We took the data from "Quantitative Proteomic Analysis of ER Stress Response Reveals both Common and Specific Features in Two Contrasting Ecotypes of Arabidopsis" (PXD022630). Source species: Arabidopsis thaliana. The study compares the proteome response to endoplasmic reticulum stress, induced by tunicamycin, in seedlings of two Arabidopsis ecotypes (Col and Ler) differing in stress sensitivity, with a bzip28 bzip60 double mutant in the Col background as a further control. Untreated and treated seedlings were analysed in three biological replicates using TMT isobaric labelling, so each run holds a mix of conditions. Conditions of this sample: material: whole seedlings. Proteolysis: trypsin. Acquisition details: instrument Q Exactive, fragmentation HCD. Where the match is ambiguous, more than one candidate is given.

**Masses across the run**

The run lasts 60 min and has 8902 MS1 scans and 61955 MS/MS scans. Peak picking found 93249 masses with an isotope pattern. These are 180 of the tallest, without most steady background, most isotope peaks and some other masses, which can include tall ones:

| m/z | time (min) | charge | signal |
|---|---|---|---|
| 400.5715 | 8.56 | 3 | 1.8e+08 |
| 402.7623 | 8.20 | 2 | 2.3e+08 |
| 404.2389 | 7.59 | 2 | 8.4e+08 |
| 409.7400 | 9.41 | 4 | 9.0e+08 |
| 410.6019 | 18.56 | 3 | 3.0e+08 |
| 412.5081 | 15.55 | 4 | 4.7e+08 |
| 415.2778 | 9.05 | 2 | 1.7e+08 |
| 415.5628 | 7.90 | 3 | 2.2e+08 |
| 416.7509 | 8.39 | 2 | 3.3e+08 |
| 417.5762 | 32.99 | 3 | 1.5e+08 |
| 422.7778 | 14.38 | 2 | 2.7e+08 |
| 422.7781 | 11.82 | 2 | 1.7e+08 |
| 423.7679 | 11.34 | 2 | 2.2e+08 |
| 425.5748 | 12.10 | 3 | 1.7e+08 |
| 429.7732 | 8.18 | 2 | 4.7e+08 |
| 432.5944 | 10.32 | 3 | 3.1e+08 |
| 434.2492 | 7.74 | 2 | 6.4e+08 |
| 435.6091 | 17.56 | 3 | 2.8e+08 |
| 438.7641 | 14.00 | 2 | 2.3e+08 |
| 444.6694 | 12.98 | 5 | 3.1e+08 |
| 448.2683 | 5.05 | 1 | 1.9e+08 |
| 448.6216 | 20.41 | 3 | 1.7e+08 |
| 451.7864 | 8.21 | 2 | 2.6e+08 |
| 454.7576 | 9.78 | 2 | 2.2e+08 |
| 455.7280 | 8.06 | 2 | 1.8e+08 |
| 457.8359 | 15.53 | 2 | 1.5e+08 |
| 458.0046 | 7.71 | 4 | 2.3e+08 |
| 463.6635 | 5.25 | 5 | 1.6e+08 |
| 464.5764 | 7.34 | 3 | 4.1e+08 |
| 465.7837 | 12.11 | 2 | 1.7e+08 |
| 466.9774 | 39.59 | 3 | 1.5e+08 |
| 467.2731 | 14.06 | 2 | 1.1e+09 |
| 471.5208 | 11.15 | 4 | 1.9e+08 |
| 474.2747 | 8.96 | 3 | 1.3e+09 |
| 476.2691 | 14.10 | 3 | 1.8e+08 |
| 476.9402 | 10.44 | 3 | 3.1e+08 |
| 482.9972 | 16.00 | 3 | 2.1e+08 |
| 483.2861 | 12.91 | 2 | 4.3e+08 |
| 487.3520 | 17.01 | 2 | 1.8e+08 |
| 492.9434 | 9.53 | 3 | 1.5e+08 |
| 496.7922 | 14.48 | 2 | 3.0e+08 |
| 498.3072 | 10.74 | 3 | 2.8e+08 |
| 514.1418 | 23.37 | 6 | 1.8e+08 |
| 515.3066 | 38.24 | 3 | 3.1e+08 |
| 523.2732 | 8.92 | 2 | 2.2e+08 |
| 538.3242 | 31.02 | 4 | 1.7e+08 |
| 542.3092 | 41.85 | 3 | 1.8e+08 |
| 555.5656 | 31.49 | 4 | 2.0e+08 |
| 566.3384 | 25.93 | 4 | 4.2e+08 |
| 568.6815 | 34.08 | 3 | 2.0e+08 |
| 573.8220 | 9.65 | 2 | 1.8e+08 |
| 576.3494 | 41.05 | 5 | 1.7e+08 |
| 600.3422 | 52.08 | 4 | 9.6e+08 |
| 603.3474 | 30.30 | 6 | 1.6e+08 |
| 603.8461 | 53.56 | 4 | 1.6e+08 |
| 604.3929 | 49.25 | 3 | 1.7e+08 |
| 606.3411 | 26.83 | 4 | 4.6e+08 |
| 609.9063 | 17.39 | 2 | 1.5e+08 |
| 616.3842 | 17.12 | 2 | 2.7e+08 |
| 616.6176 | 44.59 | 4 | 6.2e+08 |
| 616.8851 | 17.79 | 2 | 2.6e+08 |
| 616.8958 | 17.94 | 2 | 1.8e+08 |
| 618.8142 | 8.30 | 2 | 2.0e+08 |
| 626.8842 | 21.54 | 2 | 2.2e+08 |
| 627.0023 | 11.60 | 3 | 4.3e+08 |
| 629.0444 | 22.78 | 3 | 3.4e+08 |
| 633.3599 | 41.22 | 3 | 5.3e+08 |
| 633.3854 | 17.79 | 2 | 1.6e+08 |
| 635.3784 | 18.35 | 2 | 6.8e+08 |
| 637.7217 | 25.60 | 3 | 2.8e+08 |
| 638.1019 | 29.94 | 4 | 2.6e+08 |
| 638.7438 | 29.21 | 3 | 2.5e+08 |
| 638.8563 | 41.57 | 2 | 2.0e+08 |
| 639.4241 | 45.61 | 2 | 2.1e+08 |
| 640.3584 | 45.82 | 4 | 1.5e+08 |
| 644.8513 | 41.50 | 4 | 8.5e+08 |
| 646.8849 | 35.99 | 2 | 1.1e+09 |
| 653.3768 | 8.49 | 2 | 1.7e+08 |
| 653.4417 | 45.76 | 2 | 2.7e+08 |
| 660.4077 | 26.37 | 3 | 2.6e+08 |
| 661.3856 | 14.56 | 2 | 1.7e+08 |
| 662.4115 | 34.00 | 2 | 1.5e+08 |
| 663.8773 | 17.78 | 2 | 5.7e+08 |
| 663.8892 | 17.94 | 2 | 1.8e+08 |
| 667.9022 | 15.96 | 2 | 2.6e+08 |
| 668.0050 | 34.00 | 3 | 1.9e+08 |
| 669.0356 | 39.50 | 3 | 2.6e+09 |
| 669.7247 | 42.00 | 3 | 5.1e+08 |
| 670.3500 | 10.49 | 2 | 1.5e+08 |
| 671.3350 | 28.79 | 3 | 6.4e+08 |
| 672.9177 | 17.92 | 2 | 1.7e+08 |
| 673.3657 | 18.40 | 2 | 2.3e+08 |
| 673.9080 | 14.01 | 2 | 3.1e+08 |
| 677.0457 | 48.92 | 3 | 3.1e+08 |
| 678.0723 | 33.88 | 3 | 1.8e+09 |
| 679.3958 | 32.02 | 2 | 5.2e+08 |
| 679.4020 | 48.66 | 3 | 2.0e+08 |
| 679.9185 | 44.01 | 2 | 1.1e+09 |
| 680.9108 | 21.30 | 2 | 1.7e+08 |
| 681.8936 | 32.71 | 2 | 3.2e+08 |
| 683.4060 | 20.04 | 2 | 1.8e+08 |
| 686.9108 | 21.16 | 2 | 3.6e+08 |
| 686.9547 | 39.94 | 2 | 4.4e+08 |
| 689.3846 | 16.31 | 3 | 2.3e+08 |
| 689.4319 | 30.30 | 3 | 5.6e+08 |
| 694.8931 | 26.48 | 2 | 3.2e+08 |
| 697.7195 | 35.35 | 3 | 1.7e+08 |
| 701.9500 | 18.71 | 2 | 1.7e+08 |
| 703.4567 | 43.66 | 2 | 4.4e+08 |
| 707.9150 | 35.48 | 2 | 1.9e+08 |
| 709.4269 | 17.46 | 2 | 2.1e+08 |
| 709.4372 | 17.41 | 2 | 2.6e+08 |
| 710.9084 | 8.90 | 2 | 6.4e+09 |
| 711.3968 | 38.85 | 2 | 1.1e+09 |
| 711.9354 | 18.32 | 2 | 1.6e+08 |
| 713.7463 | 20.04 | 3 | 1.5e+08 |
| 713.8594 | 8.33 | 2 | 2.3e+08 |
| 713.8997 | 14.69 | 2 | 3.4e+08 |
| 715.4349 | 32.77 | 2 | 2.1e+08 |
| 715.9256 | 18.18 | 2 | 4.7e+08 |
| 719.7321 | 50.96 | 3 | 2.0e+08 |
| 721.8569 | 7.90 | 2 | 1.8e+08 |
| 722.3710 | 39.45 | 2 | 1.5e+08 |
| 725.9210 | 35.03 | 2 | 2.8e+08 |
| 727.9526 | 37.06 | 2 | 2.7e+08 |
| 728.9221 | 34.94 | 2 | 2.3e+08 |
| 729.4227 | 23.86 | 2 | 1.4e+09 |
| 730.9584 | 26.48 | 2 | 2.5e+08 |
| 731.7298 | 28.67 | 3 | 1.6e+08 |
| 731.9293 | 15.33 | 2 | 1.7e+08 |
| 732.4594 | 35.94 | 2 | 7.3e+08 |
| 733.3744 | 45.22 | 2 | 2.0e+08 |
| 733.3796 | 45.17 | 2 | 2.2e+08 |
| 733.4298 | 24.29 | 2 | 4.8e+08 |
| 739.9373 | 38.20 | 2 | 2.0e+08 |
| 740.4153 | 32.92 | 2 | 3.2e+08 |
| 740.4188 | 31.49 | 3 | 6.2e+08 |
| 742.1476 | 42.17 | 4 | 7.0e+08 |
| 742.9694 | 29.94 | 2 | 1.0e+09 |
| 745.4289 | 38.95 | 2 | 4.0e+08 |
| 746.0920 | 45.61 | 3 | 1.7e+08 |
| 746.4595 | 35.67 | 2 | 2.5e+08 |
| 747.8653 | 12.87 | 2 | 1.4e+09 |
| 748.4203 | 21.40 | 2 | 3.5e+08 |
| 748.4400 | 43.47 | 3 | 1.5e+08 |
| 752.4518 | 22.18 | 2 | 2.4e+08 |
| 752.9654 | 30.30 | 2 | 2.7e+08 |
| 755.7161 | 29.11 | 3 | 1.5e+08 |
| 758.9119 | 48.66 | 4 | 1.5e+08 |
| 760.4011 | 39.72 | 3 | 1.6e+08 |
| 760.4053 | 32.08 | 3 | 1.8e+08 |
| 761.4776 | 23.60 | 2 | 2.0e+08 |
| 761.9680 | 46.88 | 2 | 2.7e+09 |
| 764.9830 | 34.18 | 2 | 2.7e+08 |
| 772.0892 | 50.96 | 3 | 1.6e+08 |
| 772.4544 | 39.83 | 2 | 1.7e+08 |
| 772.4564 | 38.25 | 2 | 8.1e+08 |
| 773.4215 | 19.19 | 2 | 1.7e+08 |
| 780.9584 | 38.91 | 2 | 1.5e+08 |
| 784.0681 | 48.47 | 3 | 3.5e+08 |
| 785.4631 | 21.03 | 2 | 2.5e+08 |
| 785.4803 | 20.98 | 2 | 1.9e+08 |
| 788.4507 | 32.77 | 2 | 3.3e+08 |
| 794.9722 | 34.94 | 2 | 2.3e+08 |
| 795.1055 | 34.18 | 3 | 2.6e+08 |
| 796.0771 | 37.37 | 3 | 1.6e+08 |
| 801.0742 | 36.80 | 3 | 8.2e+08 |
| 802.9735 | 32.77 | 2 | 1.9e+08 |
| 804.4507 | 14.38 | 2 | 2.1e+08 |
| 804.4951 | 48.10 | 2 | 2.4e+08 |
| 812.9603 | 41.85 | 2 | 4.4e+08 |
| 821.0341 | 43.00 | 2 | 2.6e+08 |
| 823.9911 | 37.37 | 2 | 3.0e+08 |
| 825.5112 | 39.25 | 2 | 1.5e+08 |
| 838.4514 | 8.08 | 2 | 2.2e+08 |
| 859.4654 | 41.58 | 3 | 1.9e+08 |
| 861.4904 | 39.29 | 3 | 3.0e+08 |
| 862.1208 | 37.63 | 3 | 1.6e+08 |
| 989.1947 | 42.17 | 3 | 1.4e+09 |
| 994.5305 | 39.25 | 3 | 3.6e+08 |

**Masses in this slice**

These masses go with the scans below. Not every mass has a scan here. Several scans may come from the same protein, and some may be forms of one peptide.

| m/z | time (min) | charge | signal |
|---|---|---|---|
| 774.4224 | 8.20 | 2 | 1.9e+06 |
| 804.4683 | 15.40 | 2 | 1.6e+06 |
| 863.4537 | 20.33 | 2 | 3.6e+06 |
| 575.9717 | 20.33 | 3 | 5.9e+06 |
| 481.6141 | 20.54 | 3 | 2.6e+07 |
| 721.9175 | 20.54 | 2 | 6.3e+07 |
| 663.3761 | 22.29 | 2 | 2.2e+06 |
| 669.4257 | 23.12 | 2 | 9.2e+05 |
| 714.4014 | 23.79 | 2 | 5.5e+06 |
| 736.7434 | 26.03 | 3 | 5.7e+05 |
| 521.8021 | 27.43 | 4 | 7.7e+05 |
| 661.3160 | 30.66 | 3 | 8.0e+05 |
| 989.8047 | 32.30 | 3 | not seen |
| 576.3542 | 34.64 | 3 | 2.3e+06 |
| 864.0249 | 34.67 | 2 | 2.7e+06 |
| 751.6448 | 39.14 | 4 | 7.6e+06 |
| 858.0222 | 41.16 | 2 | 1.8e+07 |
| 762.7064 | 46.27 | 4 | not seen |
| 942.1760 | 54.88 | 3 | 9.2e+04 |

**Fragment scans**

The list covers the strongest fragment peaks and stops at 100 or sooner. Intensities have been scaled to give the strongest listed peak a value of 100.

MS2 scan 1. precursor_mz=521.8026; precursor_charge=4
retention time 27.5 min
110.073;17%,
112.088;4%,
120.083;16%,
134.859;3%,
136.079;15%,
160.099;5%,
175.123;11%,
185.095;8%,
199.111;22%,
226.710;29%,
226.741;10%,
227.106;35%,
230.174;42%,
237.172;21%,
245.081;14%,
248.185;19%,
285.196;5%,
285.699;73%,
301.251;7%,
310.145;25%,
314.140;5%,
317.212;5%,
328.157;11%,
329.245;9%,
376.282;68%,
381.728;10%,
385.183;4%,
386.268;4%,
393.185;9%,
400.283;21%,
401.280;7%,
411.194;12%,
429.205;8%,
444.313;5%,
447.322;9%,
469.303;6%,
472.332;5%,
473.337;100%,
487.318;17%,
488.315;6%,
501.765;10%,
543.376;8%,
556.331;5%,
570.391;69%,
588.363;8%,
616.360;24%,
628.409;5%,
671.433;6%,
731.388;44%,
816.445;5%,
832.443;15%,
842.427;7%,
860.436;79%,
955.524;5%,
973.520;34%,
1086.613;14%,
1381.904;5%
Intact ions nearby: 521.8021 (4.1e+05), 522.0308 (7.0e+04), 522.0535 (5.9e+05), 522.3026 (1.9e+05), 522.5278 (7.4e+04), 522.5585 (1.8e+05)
Marked peaks: {"y1 +K(+229.16)": 376.282, "y2 +P": 473.337, "y2²⁺": 237.172, "y3 +P": 570.391, "y3²⁺": 285.699, "y4 +T": 671.433, "b1 +(+229.16)-V": 329.245, "b2 +A": 400.283, "b3 +S": 487.318, "b4 +E": 616.360, "b5 +D": 731.388, "b6 +E": 860.436, "b7 +I": 973.520, "b8 +I": 1086.613, "b3-H2O": 469.303, "b6-H2O": 842.427, "a1": 301.251, "a4": 588.363, "a6": 832.443, "int. TP": 199.111, "int. PE": 227.106, "int. ED": 245.081, "int. PET-H2O": 310.145, "int. PET": 328.157, "int. PETT": 429.205, "cleaved tag": 230.174, "b2 isotope": 401.280, "b3 isotope": 488.315}
Likeliest peptide: (+229.16)-VASEDEIIPETTPPK(+229.16) (0.99)

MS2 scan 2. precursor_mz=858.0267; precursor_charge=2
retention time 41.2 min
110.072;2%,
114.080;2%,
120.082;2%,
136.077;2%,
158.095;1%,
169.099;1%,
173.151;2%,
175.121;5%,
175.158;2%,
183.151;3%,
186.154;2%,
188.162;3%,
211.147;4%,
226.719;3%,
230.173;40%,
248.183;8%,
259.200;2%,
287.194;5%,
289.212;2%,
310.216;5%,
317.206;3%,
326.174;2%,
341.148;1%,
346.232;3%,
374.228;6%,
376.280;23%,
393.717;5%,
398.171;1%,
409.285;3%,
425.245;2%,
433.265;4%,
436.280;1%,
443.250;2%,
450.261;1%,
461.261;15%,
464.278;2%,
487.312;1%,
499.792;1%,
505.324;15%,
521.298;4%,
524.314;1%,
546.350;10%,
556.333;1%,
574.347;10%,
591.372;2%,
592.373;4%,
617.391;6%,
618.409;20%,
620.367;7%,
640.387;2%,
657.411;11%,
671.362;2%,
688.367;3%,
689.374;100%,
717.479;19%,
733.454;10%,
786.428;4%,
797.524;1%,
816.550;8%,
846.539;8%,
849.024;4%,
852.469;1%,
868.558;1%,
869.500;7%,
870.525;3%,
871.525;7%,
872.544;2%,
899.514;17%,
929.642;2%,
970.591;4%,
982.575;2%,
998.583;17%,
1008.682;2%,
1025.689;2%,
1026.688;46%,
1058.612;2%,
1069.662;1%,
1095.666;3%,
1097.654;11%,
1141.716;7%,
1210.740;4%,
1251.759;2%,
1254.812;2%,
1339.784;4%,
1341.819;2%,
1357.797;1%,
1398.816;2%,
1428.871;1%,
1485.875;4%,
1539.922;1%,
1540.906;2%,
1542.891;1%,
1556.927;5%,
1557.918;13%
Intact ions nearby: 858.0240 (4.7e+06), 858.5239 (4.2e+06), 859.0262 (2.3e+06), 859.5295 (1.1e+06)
Marked peaks: {"y1 +K(+229.16)": 376.280, "y2 +E": 505.324, "y3 +L": 618.409, "y4 +V": 717.479, "y5 +V": 816.550, "y6 +L": 929.642, "y7 +P": 1026.688, "y8 +D": 1141.716, "y9 +I": 1254.812, "y11 +SS": 1428.871, "b1 +(+229.16)-G": 287.194, "b2 +S": 374.228, "b3 +S": 461.261, "b4 +I": 574.347, "b5 +D": 689.374, "b6 +P": 786.428, "b7 +L": 899.514, "b8 +V": 998.583, "b9 +V": 1097.654, "b10 +L": 1210.740, "b11 +E": 1339.784, "y2-H2O": 487.312, "y7-H2O": 1008.682, "b3-H2O": 443.250, "b4-H2O": 556.333, "b5-H2O": 671.362, "a1": 259.200, "a2": 346.232, "a3": 433.265, "a4": 546.350, "a7": 871.525, "a8": 970.591, "a9": 1069.662, "precursor-H2O²⁺": 849.024, "int. PL-CO": 183.151, "int. PL": 211.147, "int. PLV": 310.216, "int. IDP": 326.174, "int. PLVV": 409.285, "int. DPLV": 425.245, "cleaved tag": 230.173}
Likeliest peptide: (+229.16)-GSSIDPLVVLEK(+229.16) (0.99)

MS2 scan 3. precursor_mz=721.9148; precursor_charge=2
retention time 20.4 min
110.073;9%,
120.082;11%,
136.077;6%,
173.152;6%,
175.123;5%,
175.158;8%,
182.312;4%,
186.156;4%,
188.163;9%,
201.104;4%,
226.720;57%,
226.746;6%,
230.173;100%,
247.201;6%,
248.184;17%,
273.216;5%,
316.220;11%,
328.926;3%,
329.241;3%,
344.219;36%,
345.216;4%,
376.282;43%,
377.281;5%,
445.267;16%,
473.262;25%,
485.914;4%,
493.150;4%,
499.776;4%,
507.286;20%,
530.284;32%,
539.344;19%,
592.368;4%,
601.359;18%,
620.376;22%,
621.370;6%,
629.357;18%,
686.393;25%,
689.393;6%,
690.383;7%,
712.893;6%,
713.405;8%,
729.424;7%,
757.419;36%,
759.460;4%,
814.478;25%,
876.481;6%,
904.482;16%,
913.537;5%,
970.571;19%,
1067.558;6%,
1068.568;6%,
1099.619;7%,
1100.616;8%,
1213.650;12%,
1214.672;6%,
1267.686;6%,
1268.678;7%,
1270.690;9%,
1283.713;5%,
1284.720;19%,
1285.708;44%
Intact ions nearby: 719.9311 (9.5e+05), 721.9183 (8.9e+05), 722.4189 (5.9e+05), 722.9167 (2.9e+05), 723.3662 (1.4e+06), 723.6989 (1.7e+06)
Marked peaks: {"y1 +K(+229.16)": 376.282, "y2 +Y": 539.344, "y5 +GAF": 814.478, "y6 +V": 913.537, "y7 +G": 970.571, "y8 +E": 1099.619, "b1 +(+229.16)-N": 344.219, "b2 +E": 473.262, "b3 +G": 530.284, "b4 +V": 629.357, "b5 +G": 686.393, "b6 +A": 757.419, "b7 +F": 904.482, "b8 +Y": 1067.558, "a1": 316.220, "a2": 445.267, "a4": 601.359, "a6": 729.424, "a7": 876.481, "precursor-NH3²⁺": 713.405, "Imm-F": 120.082, "Imm-Y": 136.077, "cleaved tag": 230.173, "b1 isotope": 345.216, "y1 isotope": 377.281, "b8 isotope": 1068.568, "y8 isotope": 1100.616}
Likeliest peptide: (+229.16)-NEGVGAFYK(+229.16) (0.99)

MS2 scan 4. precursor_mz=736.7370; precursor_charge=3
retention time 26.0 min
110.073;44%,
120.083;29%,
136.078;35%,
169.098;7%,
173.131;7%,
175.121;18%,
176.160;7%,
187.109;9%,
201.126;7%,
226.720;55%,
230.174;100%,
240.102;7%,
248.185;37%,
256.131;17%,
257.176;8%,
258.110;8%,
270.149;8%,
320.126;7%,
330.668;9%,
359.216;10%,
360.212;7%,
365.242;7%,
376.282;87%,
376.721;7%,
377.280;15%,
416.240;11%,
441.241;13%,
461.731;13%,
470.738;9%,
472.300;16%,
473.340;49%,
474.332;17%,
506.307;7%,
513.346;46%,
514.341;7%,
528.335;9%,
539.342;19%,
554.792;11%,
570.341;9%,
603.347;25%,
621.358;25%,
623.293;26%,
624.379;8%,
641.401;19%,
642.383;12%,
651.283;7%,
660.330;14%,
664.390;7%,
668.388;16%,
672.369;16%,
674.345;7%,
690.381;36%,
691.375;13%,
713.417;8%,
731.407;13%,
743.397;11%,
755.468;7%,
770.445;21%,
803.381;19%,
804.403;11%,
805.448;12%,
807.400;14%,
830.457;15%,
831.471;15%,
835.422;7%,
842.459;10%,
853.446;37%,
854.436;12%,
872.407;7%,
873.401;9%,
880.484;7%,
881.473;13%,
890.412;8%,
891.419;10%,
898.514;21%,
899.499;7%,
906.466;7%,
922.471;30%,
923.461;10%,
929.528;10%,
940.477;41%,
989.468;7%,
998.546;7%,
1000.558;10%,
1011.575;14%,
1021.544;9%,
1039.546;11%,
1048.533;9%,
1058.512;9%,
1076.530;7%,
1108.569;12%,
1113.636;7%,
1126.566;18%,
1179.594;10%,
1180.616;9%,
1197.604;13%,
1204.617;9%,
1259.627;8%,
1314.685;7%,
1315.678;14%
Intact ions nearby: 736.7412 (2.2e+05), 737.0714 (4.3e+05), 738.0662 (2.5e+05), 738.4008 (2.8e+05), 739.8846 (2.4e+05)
Marked peaks: {"y1 +K(+229.16)": 376.282, "y2 +H": 513.346, "y2²⁺": 257.176, "y3 +Q": 641.401, "y4 +E": 770.445, "y5 +Q": 898.514, "y6 +I": 1011.575, "y6²⁺": 506.307, "b1 +(+229.16)-E": 359.216, "b2 +L": 472.300, "b3 +M": 603.347, "b4 +S": 690.381, "b5 +Y": 853.446, "b6 +S": 940.477, "b7 +V": 1039.546, "b8 +S": 1126.566, "b9 +A": 1197.604, "y3-NH3": 624.379, "y4-H2O²⁺": 376.721, "y5-H2O": 880.484, "y5-NH3": 881.473, "y5-NH3²⁺": 441.241, "b4-H2O": 672.369, "b5-H2O": 835.422, "b6-H2O": 922.471, "b7-H2O": 1021.544, "b8-H2O": 1108.569, "b9-H2O": 1179.594, "Imm-H": 110.073, "Imm-Y": 136.078, "cleaved tag": 230.174, "y1 isotope": 377.280, "y2 isotope": 514.341, "b4 isotope": 691.375, "b5 isotope": 854.436, "b6-H2O isotope": 923.461, "b9-H2O isotope": 1180.616}
Likeliest peptide: (+229.16)-ELMSYSVSAIQEQHK(+229.16) (0.99)

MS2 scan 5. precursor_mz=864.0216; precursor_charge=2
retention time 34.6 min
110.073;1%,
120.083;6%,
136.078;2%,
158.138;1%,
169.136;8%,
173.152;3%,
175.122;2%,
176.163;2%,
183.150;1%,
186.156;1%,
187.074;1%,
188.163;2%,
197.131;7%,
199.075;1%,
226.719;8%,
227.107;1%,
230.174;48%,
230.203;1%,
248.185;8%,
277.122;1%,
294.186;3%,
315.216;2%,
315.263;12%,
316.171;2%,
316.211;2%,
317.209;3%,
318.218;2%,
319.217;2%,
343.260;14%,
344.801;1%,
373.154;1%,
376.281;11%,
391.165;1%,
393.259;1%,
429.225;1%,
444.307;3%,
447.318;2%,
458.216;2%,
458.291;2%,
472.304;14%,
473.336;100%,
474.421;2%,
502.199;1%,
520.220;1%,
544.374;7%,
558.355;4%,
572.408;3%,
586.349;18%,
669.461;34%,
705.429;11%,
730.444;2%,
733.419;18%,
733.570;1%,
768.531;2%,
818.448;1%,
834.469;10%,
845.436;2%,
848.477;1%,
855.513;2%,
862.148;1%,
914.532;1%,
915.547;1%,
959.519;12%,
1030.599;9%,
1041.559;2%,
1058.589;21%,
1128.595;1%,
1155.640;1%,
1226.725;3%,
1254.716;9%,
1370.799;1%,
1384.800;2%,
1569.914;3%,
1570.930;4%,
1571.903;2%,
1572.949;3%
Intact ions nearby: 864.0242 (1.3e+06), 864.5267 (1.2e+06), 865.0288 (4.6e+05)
Marked peaks: {"y1 +K(+229.16)": 376.281, "y2 +P": 473.336, "y3 +V": 572.408, "y4 +P": 669.461, "y5 +V": 768.531, "y10": 1384.800, "b1 +(+229.16)-I": 343.260, "b2 +E": 472.304, "b3 +N": 586.349, "b4 +F": 733.419, "b6 +EP": 959.519, "b7 +V": 1058.589, "b8 +P": 1155.640, "b9 +V": 1254.716, "b5-NH3": 845.436, "b7-NH3": 1041.559, "a1": 315.263, "a2": 444.307, "a3": 558.355, "a4": 705.429, "a7": 1030.599, "a9": 1226.725, "precursor-NH3²⁺": 855.513, "int. PV-CO": 169.136, "int. PV": 197.131, "int. EP": 227.107, "int. FE": 277.122, "int. PVP": 294.186, "int. ENF-H2O": 373.154, "int. ENF": 391.165, "int. PVPV": 393.259, "int. ENFE": 520.220, "Imm-F": 120.083, "cleaved tag": 230.174}
Likeliest peptide: (+229.16)-IENFEPVPVPK(+229.16) (0.99)

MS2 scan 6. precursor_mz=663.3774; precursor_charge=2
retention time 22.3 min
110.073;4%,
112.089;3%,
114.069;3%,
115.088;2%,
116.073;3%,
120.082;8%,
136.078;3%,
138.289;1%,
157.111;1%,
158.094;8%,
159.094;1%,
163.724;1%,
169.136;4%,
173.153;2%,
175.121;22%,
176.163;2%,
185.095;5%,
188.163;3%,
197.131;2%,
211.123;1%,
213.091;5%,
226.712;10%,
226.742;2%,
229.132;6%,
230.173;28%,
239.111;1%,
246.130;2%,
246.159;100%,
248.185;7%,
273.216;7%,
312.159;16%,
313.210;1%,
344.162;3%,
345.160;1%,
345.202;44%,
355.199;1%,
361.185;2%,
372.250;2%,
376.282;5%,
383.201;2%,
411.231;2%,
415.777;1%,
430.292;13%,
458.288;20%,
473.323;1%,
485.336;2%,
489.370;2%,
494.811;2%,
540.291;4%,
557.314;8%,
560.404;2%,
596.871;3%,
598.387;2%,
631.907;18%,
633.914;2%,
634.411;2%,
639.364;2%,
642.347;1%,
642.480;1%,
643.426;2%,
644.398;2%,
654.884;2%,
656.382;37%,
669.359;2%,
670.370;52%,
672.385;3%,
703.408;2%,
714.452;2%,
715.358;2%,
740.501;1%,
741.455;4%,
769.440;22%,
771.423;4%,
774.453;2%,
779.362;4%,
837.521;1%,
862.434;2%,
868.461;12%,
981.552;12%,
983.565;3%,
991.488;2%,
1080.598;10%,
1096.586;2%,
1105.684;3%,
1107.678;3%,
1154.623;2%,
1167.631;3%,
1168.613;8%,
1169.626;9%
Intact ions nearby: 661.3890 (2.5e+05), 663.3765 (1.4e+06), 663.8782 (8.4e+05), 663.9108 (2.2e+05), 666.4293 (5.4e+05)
Marked peaks: {"y1 +R": 175.121, "y2 +A": 246.159, "y3 +D": 361.185, "y5 +PV": 557.314, "y6 +V": 656.382, "y8 +PD": 868.461, "y9 +L": 981.552, "b1 +(+229.16)-D": 345.202, "b2 +L": 458.288, "b4 +PD": 670.370, "b5 +V": 769.440, "b8 +PVD": 1080.598, "y1-H2O": 157.111, "y1-NH3": 158.094, "y2-NH3": 229.132, "y3-NH3": 344.162, "y5-NH3": 540.291, "a2": 430.292, "a5": 741.455, "int. VP-CO": 169.136, "int. PD-CO": 185.095, "int. VP": 197.131, "int. PD": 213.091, "int. PDV": 312.159, "int. PVDA": 383.201, "int. DVPV": 411.231, "Imm-R-NH3": 112.089, "cleaved tag": 230.173, "y1-NH3 isotope": 159.094, "y3-NH3 isotope": 345.160}
Likeliest peptide: (+229.16)-DLPDVPVDAR (0.99)

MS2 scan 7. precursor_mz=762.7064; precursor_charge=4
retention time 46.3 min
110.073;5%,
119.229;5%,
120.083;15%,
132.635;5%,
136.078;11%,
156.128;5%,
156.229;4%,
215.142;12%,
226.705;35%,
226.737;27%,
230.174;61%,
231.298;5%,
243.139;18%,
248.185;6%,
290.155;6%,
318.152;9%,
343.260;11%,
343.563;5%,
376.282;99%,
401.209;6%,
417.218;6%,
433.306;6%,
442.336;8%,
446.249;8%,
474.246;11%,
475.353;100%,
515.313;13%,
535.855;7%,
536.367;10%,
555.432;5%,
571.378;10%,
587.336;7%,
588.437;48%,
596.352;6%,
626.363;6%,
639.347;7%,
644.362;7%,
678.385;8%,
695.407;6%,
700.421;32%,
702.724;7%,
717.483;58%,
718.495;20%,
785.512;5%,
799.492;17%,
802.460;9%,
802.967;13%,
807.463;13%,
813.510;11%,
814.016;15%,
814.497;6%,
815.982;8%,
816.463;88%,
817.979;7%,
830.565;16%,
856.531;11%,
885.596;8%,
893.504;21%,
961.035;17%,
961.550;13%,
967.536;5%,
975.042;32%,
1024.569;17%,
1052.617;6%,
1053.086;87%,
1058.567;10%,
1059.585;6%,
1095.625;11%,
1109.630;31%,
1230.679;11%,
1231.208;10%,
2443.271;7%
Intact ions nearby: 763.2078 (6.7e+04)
Marked peaks: {"y1 +K(+229.16)": 376.282, "y2 +V": 475.353, "y3 +L": 588.437, "y4 +E": 717.483, "y5 +I": 830.565, "b1 +(+229.16)-L": 343.260, "b2 +V": 442.336, "b3 +E": 571.378, "b4 +E": 700.421, "b5 +V": 799.492, "b6 +G": 856.531, "b8 +SD": 1058.567, "b11²⁺ +SEK(+229.16)": 816.463, "b13²⁺ +PG": 893.504, "b14²⁺ +Y": 975.042, "b15²⁺ +V": 1024.569, "b16²⁺ +G": 1053.086, "b17²⁺ +L": 1109.630, "b19²⁺ +IE": 1230.679, "b11-H2O²⁺": 807.463, "int. IE-CO": 215.142, "int. IE": 243.139, "int. PGY": 318.152, "int. PGYV": 417.218, "int. PGYVG": 474.246, "int. PGYVGL": 587.336, "Imm-Y": 136.078, "cleaved tag": 230.174, "y4 isotope": 718.495, "b8 isotope": 1059.585}
Likeliest peptide: (+229.16)-LVEEVGSDSEK(+229.16)PGYVGLIELVK(+229.16) (0.99)

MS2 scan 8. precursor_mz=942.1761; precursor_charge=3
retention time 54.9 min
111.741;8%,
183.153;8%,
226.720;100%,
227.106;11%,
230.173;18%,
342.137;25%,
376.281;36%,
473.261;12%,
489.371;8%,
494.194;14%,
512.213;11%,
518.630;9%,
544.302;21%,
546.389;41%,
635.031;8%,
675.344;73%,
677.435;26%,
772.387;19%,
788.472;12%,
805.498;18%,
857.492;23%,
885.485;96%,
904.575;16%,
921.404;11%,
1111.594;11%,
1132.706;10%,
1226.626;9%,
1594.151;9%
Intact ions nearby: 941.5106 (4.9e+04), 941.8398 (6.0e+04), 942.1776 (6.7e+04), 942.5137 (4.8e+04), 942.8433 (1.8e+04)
Marked peaks: {"y1 +K(+229.16)": 376.281, "y2 +I": 489.371, "y3 +G": 546.389, "y4 +M": 677.435, "y5 +Q": 805.498, "y6 +V": 904.575, "y8 +DL": 1132.706, "b3 +(+229.16)-GAD": 473.261, "b4 +A": 544.302, "b5 +M": 675.344, "b6 +P": 772.387, "b7 +I": 885.485, "b9 +PE": 1111.594, "b10 +D": 1226.626, "y5-NH3": 788.472, "a7": 857.492, "int. PE": 227.106, "int. PED": 342.137, "cleaved tag": 230.173}
Likeliest peptide: (+229.16)-GADAMPIPEDSTLYDLVQMGIK(+229.16) isolated at M+2 (0.99)

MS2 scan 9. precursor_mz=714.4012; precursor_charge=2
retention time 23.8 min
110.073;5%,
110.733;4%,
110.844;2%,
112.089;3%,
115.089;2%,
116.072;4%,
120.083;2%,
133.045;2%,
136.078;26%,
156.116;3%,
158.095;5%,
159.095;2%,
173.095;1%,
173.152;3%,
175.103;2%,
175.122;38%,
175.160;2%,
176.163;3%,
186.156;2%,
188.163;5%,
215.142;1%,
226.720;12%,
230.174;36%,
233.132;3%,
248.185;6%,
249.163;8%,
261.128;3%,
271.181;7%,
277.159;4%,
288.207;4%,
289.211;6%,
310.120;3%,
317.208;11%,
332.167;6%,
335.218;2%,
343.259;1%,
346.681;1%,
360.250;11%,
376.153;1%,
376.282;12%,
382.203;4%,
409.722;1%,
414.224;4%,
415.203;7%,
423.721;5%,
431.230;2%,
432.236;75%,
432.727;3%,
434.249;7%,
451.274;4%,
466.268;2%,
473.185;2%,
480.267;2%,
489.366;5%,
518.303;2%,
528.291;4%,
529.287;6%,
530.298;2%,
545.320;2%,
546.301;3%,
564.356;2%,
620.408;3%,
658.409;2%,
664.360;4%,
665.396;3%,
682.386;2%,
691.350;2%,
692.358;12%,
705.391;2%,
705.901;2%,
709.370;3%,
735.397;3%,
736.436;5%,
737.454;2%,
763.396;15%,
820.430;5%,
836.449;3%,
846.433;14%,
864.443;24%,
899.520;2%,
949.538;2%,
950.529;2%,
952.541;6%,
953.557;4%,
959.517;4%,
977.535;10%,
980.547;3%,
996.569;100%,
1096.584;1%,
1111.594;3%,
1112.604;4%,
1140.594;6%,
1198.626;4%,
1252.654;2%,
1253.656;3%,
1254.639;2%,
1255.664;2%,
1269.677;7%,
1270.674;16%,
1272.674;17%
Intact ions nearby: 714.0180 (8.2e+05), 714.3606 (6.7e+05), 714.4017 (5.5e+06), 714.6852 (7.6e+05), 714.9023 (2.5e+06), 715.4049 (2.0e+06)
Marked peaks: {"y1 +R": 175.122, "y2 +I": 288.207, "y3 +Y": 451.274, "y4 +I": 564.356, "y6 +AT": 736.436, "y7 +Y": 899.520, "y8 +P": 996.569, "y9 +D": 1111.594, "b1 +(+229.16)-S": 317.208, "b2 +D": 432.236, "b3 +P": 529.287, "b4 +Y": 692.358, "b5 +A": 763.396, "b6 +T": 864.443, "b7 +I": 977.535, "b8 +Y": 1140.594, "y1-NH3": 158.095, "y2-NH3": 271.181, "y3-NH3": 434.249, "b2-H2O": 414.224, "b6-H2O": 846.433, "b7-H2O": 959.517, "a1": 289.211, "a4": 664.360, "a5": 735.397, "a6": 836.449, "a7": 949.538, "a8": 1112.604, "precursor-H2O²⁺": 705.391, "int. AT": 173.095, "int. TI": 215.142, "int. PY-CO": 233.132, "int. IY-CO": 249.163, "int. PY": 261.128, "int. IY": 277.159, "int. PYA": 332.167, "int. DPY": 376.153, "int. PYATI": 546.301, "int. PYATIY": 709.370, "Imm-R-NH3": 112.089, "Imm-Y": 136.078, "cleaved tag": 230.174, "b3 isotope": 530.298, "precursor-H2O²⁺ isotope": 705.901, "a7 isotope": 950.529}
Likeliest peptide: (+229.16)-SDPYATIYIR (0.99)

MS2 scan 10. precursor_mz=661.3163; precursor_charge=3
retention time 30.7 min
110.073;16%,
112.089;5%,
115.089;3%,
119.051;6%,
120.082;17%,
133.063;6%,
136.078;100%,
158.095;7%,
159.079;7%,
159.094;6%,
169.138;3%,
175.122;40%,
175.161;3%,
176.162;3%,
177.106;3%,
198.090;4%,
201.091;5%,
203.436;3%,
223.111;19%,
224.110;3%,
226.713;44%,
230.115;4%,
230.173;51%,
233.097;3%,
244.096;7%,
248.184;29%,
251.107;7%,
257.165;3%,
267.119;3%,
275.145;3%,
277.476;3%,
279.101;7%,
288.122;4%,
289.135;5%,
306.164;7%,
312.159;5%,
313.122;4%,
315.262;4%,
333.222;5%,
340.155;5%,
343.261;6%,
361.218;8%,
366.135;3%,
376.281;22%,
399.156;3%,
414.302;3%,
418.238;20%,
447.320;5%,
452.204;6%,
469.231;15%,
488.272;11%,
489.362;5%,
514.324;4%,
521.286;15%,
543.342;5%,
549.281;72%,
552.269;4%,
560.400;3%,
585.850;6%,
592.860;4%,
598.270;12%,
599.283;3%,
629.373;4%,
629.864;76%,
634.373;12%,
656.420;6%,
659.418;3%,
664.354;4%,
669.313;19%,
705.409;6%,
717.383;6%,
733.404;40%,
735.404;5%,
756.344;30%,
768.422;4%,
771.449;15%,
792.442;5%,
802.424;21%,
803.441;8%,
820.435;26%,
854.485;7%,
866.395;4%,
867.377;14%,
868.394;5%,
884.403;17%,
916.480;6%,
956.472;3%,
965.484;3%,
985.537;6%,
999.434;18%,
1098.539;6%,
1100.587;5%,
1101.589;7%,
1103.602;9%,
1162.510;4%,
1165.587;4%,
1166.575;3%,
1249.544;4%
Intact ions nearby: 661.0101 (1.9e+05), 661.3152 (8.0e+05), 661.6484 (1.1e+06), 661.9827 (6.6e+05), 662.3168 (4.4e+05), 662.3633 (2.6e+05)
Marked peaks: {"y1 +R": 175.122, "y2 +M": 306.164, "y3 +Y": 469.231, "y4 +E": 598.270, "y5 +A": 669.313, "y6 +S": 756.344, "y7 +Q": 884.403, "y8 +D": 999.434, "y9 +Y": 1162.510, "y10 +S": 1249.544, "b1 +(+229.16)-M": 361.218, "b2 +G": 418.238, "b3 +M": 549.281, "b5 +LA": 733.404, "b6 +S": 820.435, "b8 +YD": 1098.539, "y1-NH3": 158.095, "y2-NH3": 289.135, "y3-NH3": 452.204, "y7-H2O": 866.395, "y7-NH3": 867.377, "b6-H2O": 802.424, "b7-H2O": 965.484, "a1": 333.222, "a3": 521.286, "a5": 705.409, "a6": 792.442, "int. AS": 159.079, "int. AE": 201.091, "int. SY-CO": 223.111, "int. SY-H2O": 233.097, "int. DQ": 244.096, "int. SY": 251.107, "int. YD": 279.101, "int. SAE": 288.122, "int. SYD": 366.135, "Imm-R-NH3": 112.089, "Imm-Y": 136.078, "cleaved tag": 230.173, "int. SY-CO isotope": 224.110, "y4 isotope": 599.283, "b6-H2O isotope": 803.441, "y7-NH3 isotope": 868.394}
Likeliest peptide: (+229.16)-MGMLASYDQSAEYMR (0.99)

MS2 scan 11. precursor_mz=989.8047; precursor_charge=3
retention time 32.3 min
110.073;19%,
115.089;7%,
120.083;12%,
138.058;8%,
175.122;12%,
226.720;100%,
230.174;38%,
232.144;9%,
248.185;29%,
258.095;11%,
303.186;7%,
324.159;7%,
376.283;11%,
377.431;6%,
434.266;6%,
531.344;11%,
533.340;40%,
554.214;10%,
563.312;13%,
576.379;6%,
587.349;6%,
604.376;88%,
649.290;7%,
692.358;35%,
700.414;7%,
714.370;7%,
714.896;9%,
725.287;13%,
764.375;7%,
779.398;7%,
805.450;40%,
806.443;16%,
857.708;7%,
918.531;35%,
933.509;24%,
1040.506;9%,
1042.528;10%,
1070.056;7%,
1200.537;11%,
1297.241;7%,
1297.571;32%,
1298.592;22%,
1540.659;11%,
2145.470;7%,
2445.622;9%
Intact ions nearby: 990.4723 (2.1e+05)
Marked peaks: {"y1 +R": 175.122, "y2 +G": 232.144, "y3 +A": 303.186, "y7": 764.375, "y9 +FE": 1040.506, "y10 +C(+57.02)": 1200.537, "y11 +P": 1297.571, "y11²⁺": 649.290, "y13 +NE": 1540.659, "b2 +(+229.16)-FG": 434.266, "b3 +V": 533.340, "b4 +A": 604.376, "b8": 1042.528, "a4": 576.379, "int. PPE": 324.159, "int. PPEDD": 554.214, "Imm-F": 120.083, "cleaved tag": 230.174, "y11 isotope": 1298.592}
Likeliest peptide: (+229.16)-FGVAPPEDDGNVNEPC(+57.02)FETC(+57.02)SIAGR (0.99)

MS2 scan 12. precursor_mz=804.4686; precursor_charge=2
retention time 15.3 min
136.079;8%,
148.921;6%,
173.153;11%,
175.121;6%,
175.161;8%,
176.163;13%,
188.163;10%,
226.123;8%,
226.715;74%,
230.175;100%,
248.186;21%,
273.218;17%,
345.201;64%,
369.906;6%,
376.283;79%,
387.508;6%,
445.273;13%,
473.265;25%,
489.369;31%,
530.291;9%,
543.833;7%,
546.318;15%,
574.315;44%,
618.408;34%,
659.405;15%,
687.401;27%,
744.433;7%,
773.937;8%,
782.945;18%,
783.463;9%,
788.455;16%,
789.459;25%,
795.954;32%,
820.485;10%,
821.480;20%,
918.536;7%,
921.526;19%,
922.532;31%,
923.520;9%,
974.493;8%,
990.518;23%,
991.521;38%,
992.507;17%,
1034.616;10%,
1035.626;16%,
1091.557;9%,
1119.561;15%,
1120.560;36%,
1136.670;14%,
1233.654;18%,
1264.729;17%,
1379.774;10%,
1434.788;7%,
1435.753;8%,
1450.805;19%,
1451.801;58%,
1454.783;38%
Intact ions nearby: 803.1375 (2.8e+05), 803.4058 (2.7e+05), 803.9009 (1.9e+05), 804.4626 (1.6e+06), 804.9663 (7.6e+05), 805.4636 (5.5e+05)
Marked peaks: {"y1 +K(+229.16)": 376.283, "y2 +I": 489.369, "y3 +E": 618.408, "y5 +SD": 820.485, "y6 +T": 921.526, "y7 +I": 1034.616, "b1 +(+229.16)-D": 345.201, "b2 +Q": 473.265, "b3 +T": 574.315, "b4 +I": 687.401, "b5 +T": 788.455, "b7 +SD": 990.518, "b8 +E": 1119.561, "a2": 445.273, "a3": 546.318, "a4": 659.405, "a8": 1091.557, "precursor-NH3²⁺": 795.954, "cleaved tag": 230.175}
Likeliest peptide: (+229.16)-DQTITSDEIK(+229.16) (0.99)

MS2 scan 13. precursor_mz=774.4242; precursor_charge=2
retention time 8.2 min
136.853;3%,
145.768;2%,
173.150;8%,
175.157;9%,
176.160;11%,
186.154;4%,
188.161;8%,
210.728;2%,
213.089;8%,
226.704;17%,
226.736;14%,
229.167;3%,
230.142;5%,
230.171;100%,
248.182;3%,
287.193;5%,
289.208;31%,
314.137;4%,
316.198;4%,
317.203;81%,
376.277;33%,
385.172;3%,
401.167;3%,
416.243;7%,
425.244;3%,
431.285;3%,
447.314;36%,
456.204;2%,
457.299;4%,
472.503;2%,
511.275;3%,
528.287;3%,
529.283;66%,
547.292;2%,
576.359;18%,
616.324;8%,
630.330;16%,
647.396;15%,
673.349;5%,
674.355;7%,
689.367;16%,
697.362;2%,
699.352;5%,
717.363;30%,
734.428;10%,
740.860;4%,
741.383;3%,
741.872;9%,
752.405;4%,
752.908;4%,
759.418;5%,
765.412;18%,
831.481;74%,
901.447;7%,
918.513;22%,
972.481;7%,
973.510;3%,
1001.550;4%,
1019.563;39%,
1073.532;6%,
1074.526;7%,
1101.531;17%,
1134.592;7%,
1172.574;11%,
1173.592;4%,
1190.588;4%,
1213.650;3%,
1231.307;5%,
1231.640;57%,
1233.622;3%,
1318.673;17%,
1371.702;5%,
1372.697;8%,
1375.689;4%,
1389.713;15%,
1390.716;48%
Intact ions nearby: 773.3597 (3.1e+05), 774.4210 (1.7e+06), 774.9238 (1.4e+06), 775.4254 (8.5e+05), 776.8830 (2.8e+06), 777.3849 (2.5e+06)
Marked peaks: {"y1 +K(+229.16)": 376.277, "y2 +A": 447.314, "y3 +E": 576.359, "y4 +A": 647.396, "y5 +S": 734.428, "y6 +P": 831.481, "y6²⁺": 416.243, "y7 +S": 918.513, "y8 +T": 1019.563, "y9 +D": 1134.592, "y10 +P": 1231.640, "y10²⁺": 616.324, "b1 +(+229.16)-S": 317.203, "b3 +PD": 529.283, "b4 +T": 630.330, "b5 +S": 717.363, "b7 +PS": 901.447, "b8 +A": 972.481, "b9 +E": 1101.531, "b10 +A": 1172.574, "y8-H2O": 1001.550, "b3-H2O": 511.275, "b5-H2O": 699.352, "a1": 289.208, "a5": 689.367, "a9": 1073.532, "precursor-H2O²⁺": 765.412, "int. PD": 213.089, "int. PDT": 314.137, "int. PSAE": 385.172, "int. PDTS": 401.167, "int. PSAEA": 456.204, "cleaved tag": 230.171, "a9 isotope": 1074.526, "b10 isotope": 1173.592}
Likeliest peptide: (+229.16)-SPDTSPSAEAK(+229.16) (0.99)

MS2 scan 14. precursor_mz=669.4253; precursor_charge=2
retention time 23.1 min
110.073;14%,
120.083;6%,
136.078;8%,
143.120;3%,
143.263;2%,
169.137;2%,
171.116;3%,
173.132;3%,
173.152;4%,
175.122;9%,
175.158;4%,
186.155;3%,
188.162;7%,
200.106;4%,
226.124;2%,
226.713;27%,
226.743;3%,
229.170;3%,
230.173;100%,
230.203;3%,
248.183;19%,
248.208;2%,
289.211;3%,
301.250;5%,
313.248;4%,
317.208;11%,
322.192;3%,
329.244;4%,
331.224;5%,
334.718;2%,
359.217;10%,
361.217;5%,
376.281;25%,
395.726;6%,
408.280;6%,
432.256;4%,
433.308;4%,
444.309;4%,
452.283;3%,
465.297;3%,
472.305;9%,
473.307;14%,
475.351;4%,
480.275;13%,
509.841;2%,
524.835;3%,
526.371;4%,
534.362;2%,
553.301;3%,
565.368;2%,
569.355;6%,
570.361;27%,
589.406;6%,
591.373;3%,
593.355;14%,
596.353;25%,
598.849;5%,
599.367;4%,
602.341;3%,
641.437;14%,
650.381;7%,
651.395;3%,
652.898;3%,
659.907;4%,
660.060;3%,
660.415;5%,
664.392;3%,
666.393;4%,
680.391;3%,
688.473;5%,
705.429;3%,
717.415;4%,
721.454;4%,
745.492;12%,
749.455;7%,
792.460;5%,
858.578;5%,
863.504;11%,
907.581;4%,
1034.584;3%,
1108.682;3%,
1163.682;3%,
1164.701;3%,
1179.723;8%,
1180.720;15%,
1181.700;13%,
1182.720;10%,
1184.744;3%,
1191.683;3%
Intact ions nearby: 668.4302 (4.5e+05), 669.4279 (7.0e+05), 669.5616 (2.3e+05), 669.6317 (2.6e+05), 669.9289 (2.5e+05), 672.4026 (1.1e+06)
Marked peaks: {"y1 +K(+229.16)": 376.281, "y2 +V": 475.351, "y3 +N": 589.406, "y4 +V": 688.473, "y5 +G": 745.492, "y6 +L": 858.578, "b1 +(+229.16)-S": 317.208, "b2 +Y": 480.275, "b3 +L": 593.355, "b4 +G": 650.381, "b5 +V": 749.455, "b6 +N": 863.504, "a1": 289.211, "a2": 452.283, "a3": 565.368, "a5": 721.454, "precursor-H2O²⁺": 660.415, "Imm-Y": 136.078, "cleaved tag": 230.173, "b4 isotope": 651.395}
Likeliest peptide: (+229.16)-SYLGVNVK(+229.16) (0.99)

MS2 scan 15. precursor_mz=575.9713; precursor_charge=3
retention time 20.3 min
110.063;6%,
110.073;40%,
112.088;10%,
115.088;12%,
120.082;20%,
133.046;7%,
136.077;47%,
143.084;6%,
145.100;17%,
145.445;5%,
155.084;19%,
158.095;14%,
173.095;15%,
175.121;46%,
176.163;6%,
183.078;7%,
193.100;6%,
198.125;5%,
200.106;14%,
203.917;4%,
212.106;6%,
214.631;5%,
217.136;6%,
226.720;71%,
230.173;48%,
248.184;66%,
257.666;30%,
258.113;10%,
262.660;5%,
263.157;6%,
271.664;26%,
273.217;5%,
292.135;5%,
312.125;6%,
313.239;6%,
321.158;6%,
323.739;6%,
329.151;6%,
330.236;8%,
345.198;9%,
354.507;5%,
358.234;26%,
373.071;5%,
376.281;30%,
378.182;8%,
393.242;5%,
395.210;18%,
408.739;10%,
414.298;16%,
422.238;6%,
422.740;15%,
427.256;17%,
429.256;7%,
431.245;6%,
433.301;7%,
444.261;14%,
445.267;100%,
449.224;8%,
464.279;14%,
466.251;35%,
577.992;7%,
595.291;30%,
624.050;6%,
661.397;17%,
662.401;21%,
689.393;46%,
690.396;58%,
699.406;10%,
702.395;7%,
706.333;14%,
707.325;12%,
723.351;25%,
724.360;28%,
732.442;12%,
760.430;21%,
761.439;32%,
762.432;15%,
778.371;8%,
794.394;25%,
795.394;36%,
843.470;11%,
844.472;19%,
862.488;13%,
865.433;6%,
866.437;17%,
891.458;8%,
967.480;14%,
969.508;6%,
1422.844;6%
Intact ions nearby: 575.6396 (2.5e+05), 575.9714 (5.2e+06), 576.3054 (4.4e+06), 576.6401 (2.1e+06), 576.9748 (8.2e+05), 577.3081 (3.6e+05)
Marked peaks: {"y1 +R": 175.121, "y3 +GY": 395.210, "y4 +A": 466.251, "y5 +E": 595.291, "y6 +Q": 723.351, "y7 +A": 794.394, "y8 +A": 865.433, "b1 +(+229.16)-Q": 358.234, "b2 +S": 445.267, "b4 +PF": 689.393, "b5 +A": 760.430, "y1-NH3": 158.095, "y2-NH3": 321.158, "y3-NH3": 378.182, "y4-NH3": 449.224, "b2-H2O": 427.256, "b6-H2O": 843.470, "a1": 330.236, "a4": 661.397, "a5": 732.442, "int. EAG": 258.113, "int. AGY": 292.135, "int. AQE": 329.151, "Imm-R-NH3": 112.088, "Imm-F": 120.082, "Imm-Y": 136.077, "cleaved tag": 230.173}
Likeliest peptide: (+229.16)-QSPFATAAQEAGYR (0.99)

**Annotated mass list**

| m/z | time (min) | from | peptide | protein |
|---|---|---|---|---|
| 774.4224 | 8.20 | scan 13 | (+229.16)-SPDTSPSAEAK(+229.16) | VLN3 |
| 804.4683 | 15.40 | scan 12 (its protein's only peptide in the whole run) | (+229.16)-DQTITSDEIK(+229.16) | FTRC (rests on one peptide) |
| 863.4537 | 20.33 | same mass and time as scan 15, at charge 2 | (+229.16)-QSPFATAAQEAGYR | At5g66720 |
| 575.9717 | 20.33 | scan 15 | (+229.16)-QSPFATAAQEAGYR | At5g66720 |
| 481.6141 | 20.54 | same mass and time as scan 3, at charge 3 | (+229.16)-NEGVGAFYK(+229.16) | DTC |
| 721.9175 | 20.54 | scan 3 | (+229.16)-NEGVGAFYK(+229.16) | DTC |
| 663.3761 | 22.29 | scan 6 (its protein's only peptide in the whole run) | (+229.16)-DLPDVPVDAR | Small ribosomal subunit protein mS29 (A0A654EAI6) (rests on one peptide) |
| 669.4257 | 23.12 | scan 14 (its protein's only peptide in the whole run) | (+229.16)-SYLGVNVK(+229.16) | hypothetical protein (A0A384LJL0) (rests on one peptide) |
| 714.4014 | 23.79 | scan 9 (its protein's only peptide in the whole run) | (+229.16)-SDPYATIYIR | CLB (rests on one peptide) |
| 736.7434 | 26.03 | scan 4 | (+229.16)-ELMSYSVSAIQEQHK(+229.16) | At5g66720 |
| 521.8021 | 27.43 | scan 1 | (+229.16)-VASEDEIIPETTPPK(+229.16) | VLN3 |
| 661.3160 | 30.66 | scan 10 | (+229.16)-MGMLASYDQSAEYMR | DTC |
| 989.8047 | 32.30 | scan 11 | (+229.16)-FGVAPPEDDGNVNEPC(+57.02)FETC(+57.02)SIAGR | hypothetical protein (A0A654FL43) |
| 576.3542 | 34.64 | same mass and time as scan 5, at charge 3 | (+229.16)-IENFEPVPVPK(+229.16) | VLN3 |
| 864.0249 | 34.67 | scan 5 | (+229.16)-IENFEPVPVPK(+229.16) | VLN3 |
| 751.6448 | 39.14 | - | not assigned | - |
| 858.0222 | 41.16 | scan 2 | (+229.16)-GSSIDPLVVLEK(+229.16) | At5g66720 |
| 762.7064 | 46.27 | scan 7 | (+229.16)-LVEEVGSDSEK(+229.16)PGYVGLIELVK(+229.16) | hypothetical protein (A0A654FL43) |
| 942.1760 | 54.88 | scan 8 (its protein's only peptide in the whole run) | (+229.16)-GADAMPIPEDSTLYDLVQMGIK(+229.16) isolated at M+2 | Small ribosomal subunit protein mS29 (A0A654EAI6) (rests on one peptide) |

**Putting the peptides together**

- Scans 1, 5 and 13: 3 peptides of Villin-3 (VLN3, O81645). These scans cover residues 26-36, 241-255 and 846-856 of its 965 residues.
- Scans 2, 4 and 15: 3 peptides of Probable protein phosphatase 2C 80 (At5g66720, Q9LVQ8). These scans cover residues 222-248 and 382-395 of its 414 residues.
- Scans 3 and 10: 2 peptides of Mitochondrial dicarboxylate/tricarboxylate transporter DTC (DTC, Q9C5M0). These scans cover residues 59-67 and 182-196 of its 298 residues.
- Scans 6 and 8: 2 peptides of Small ribosomal subunit protein mS29 (At1g16870, A0A654EAI6). These scans cover residues 306-327 and 415-424 of its 480 residues.
- Scans 7 and 11: 2 peptides of hypothetical protein (At4g01995, A0A654FL43). These scans cover residues 69-90 and 223-247 of its 258 residues.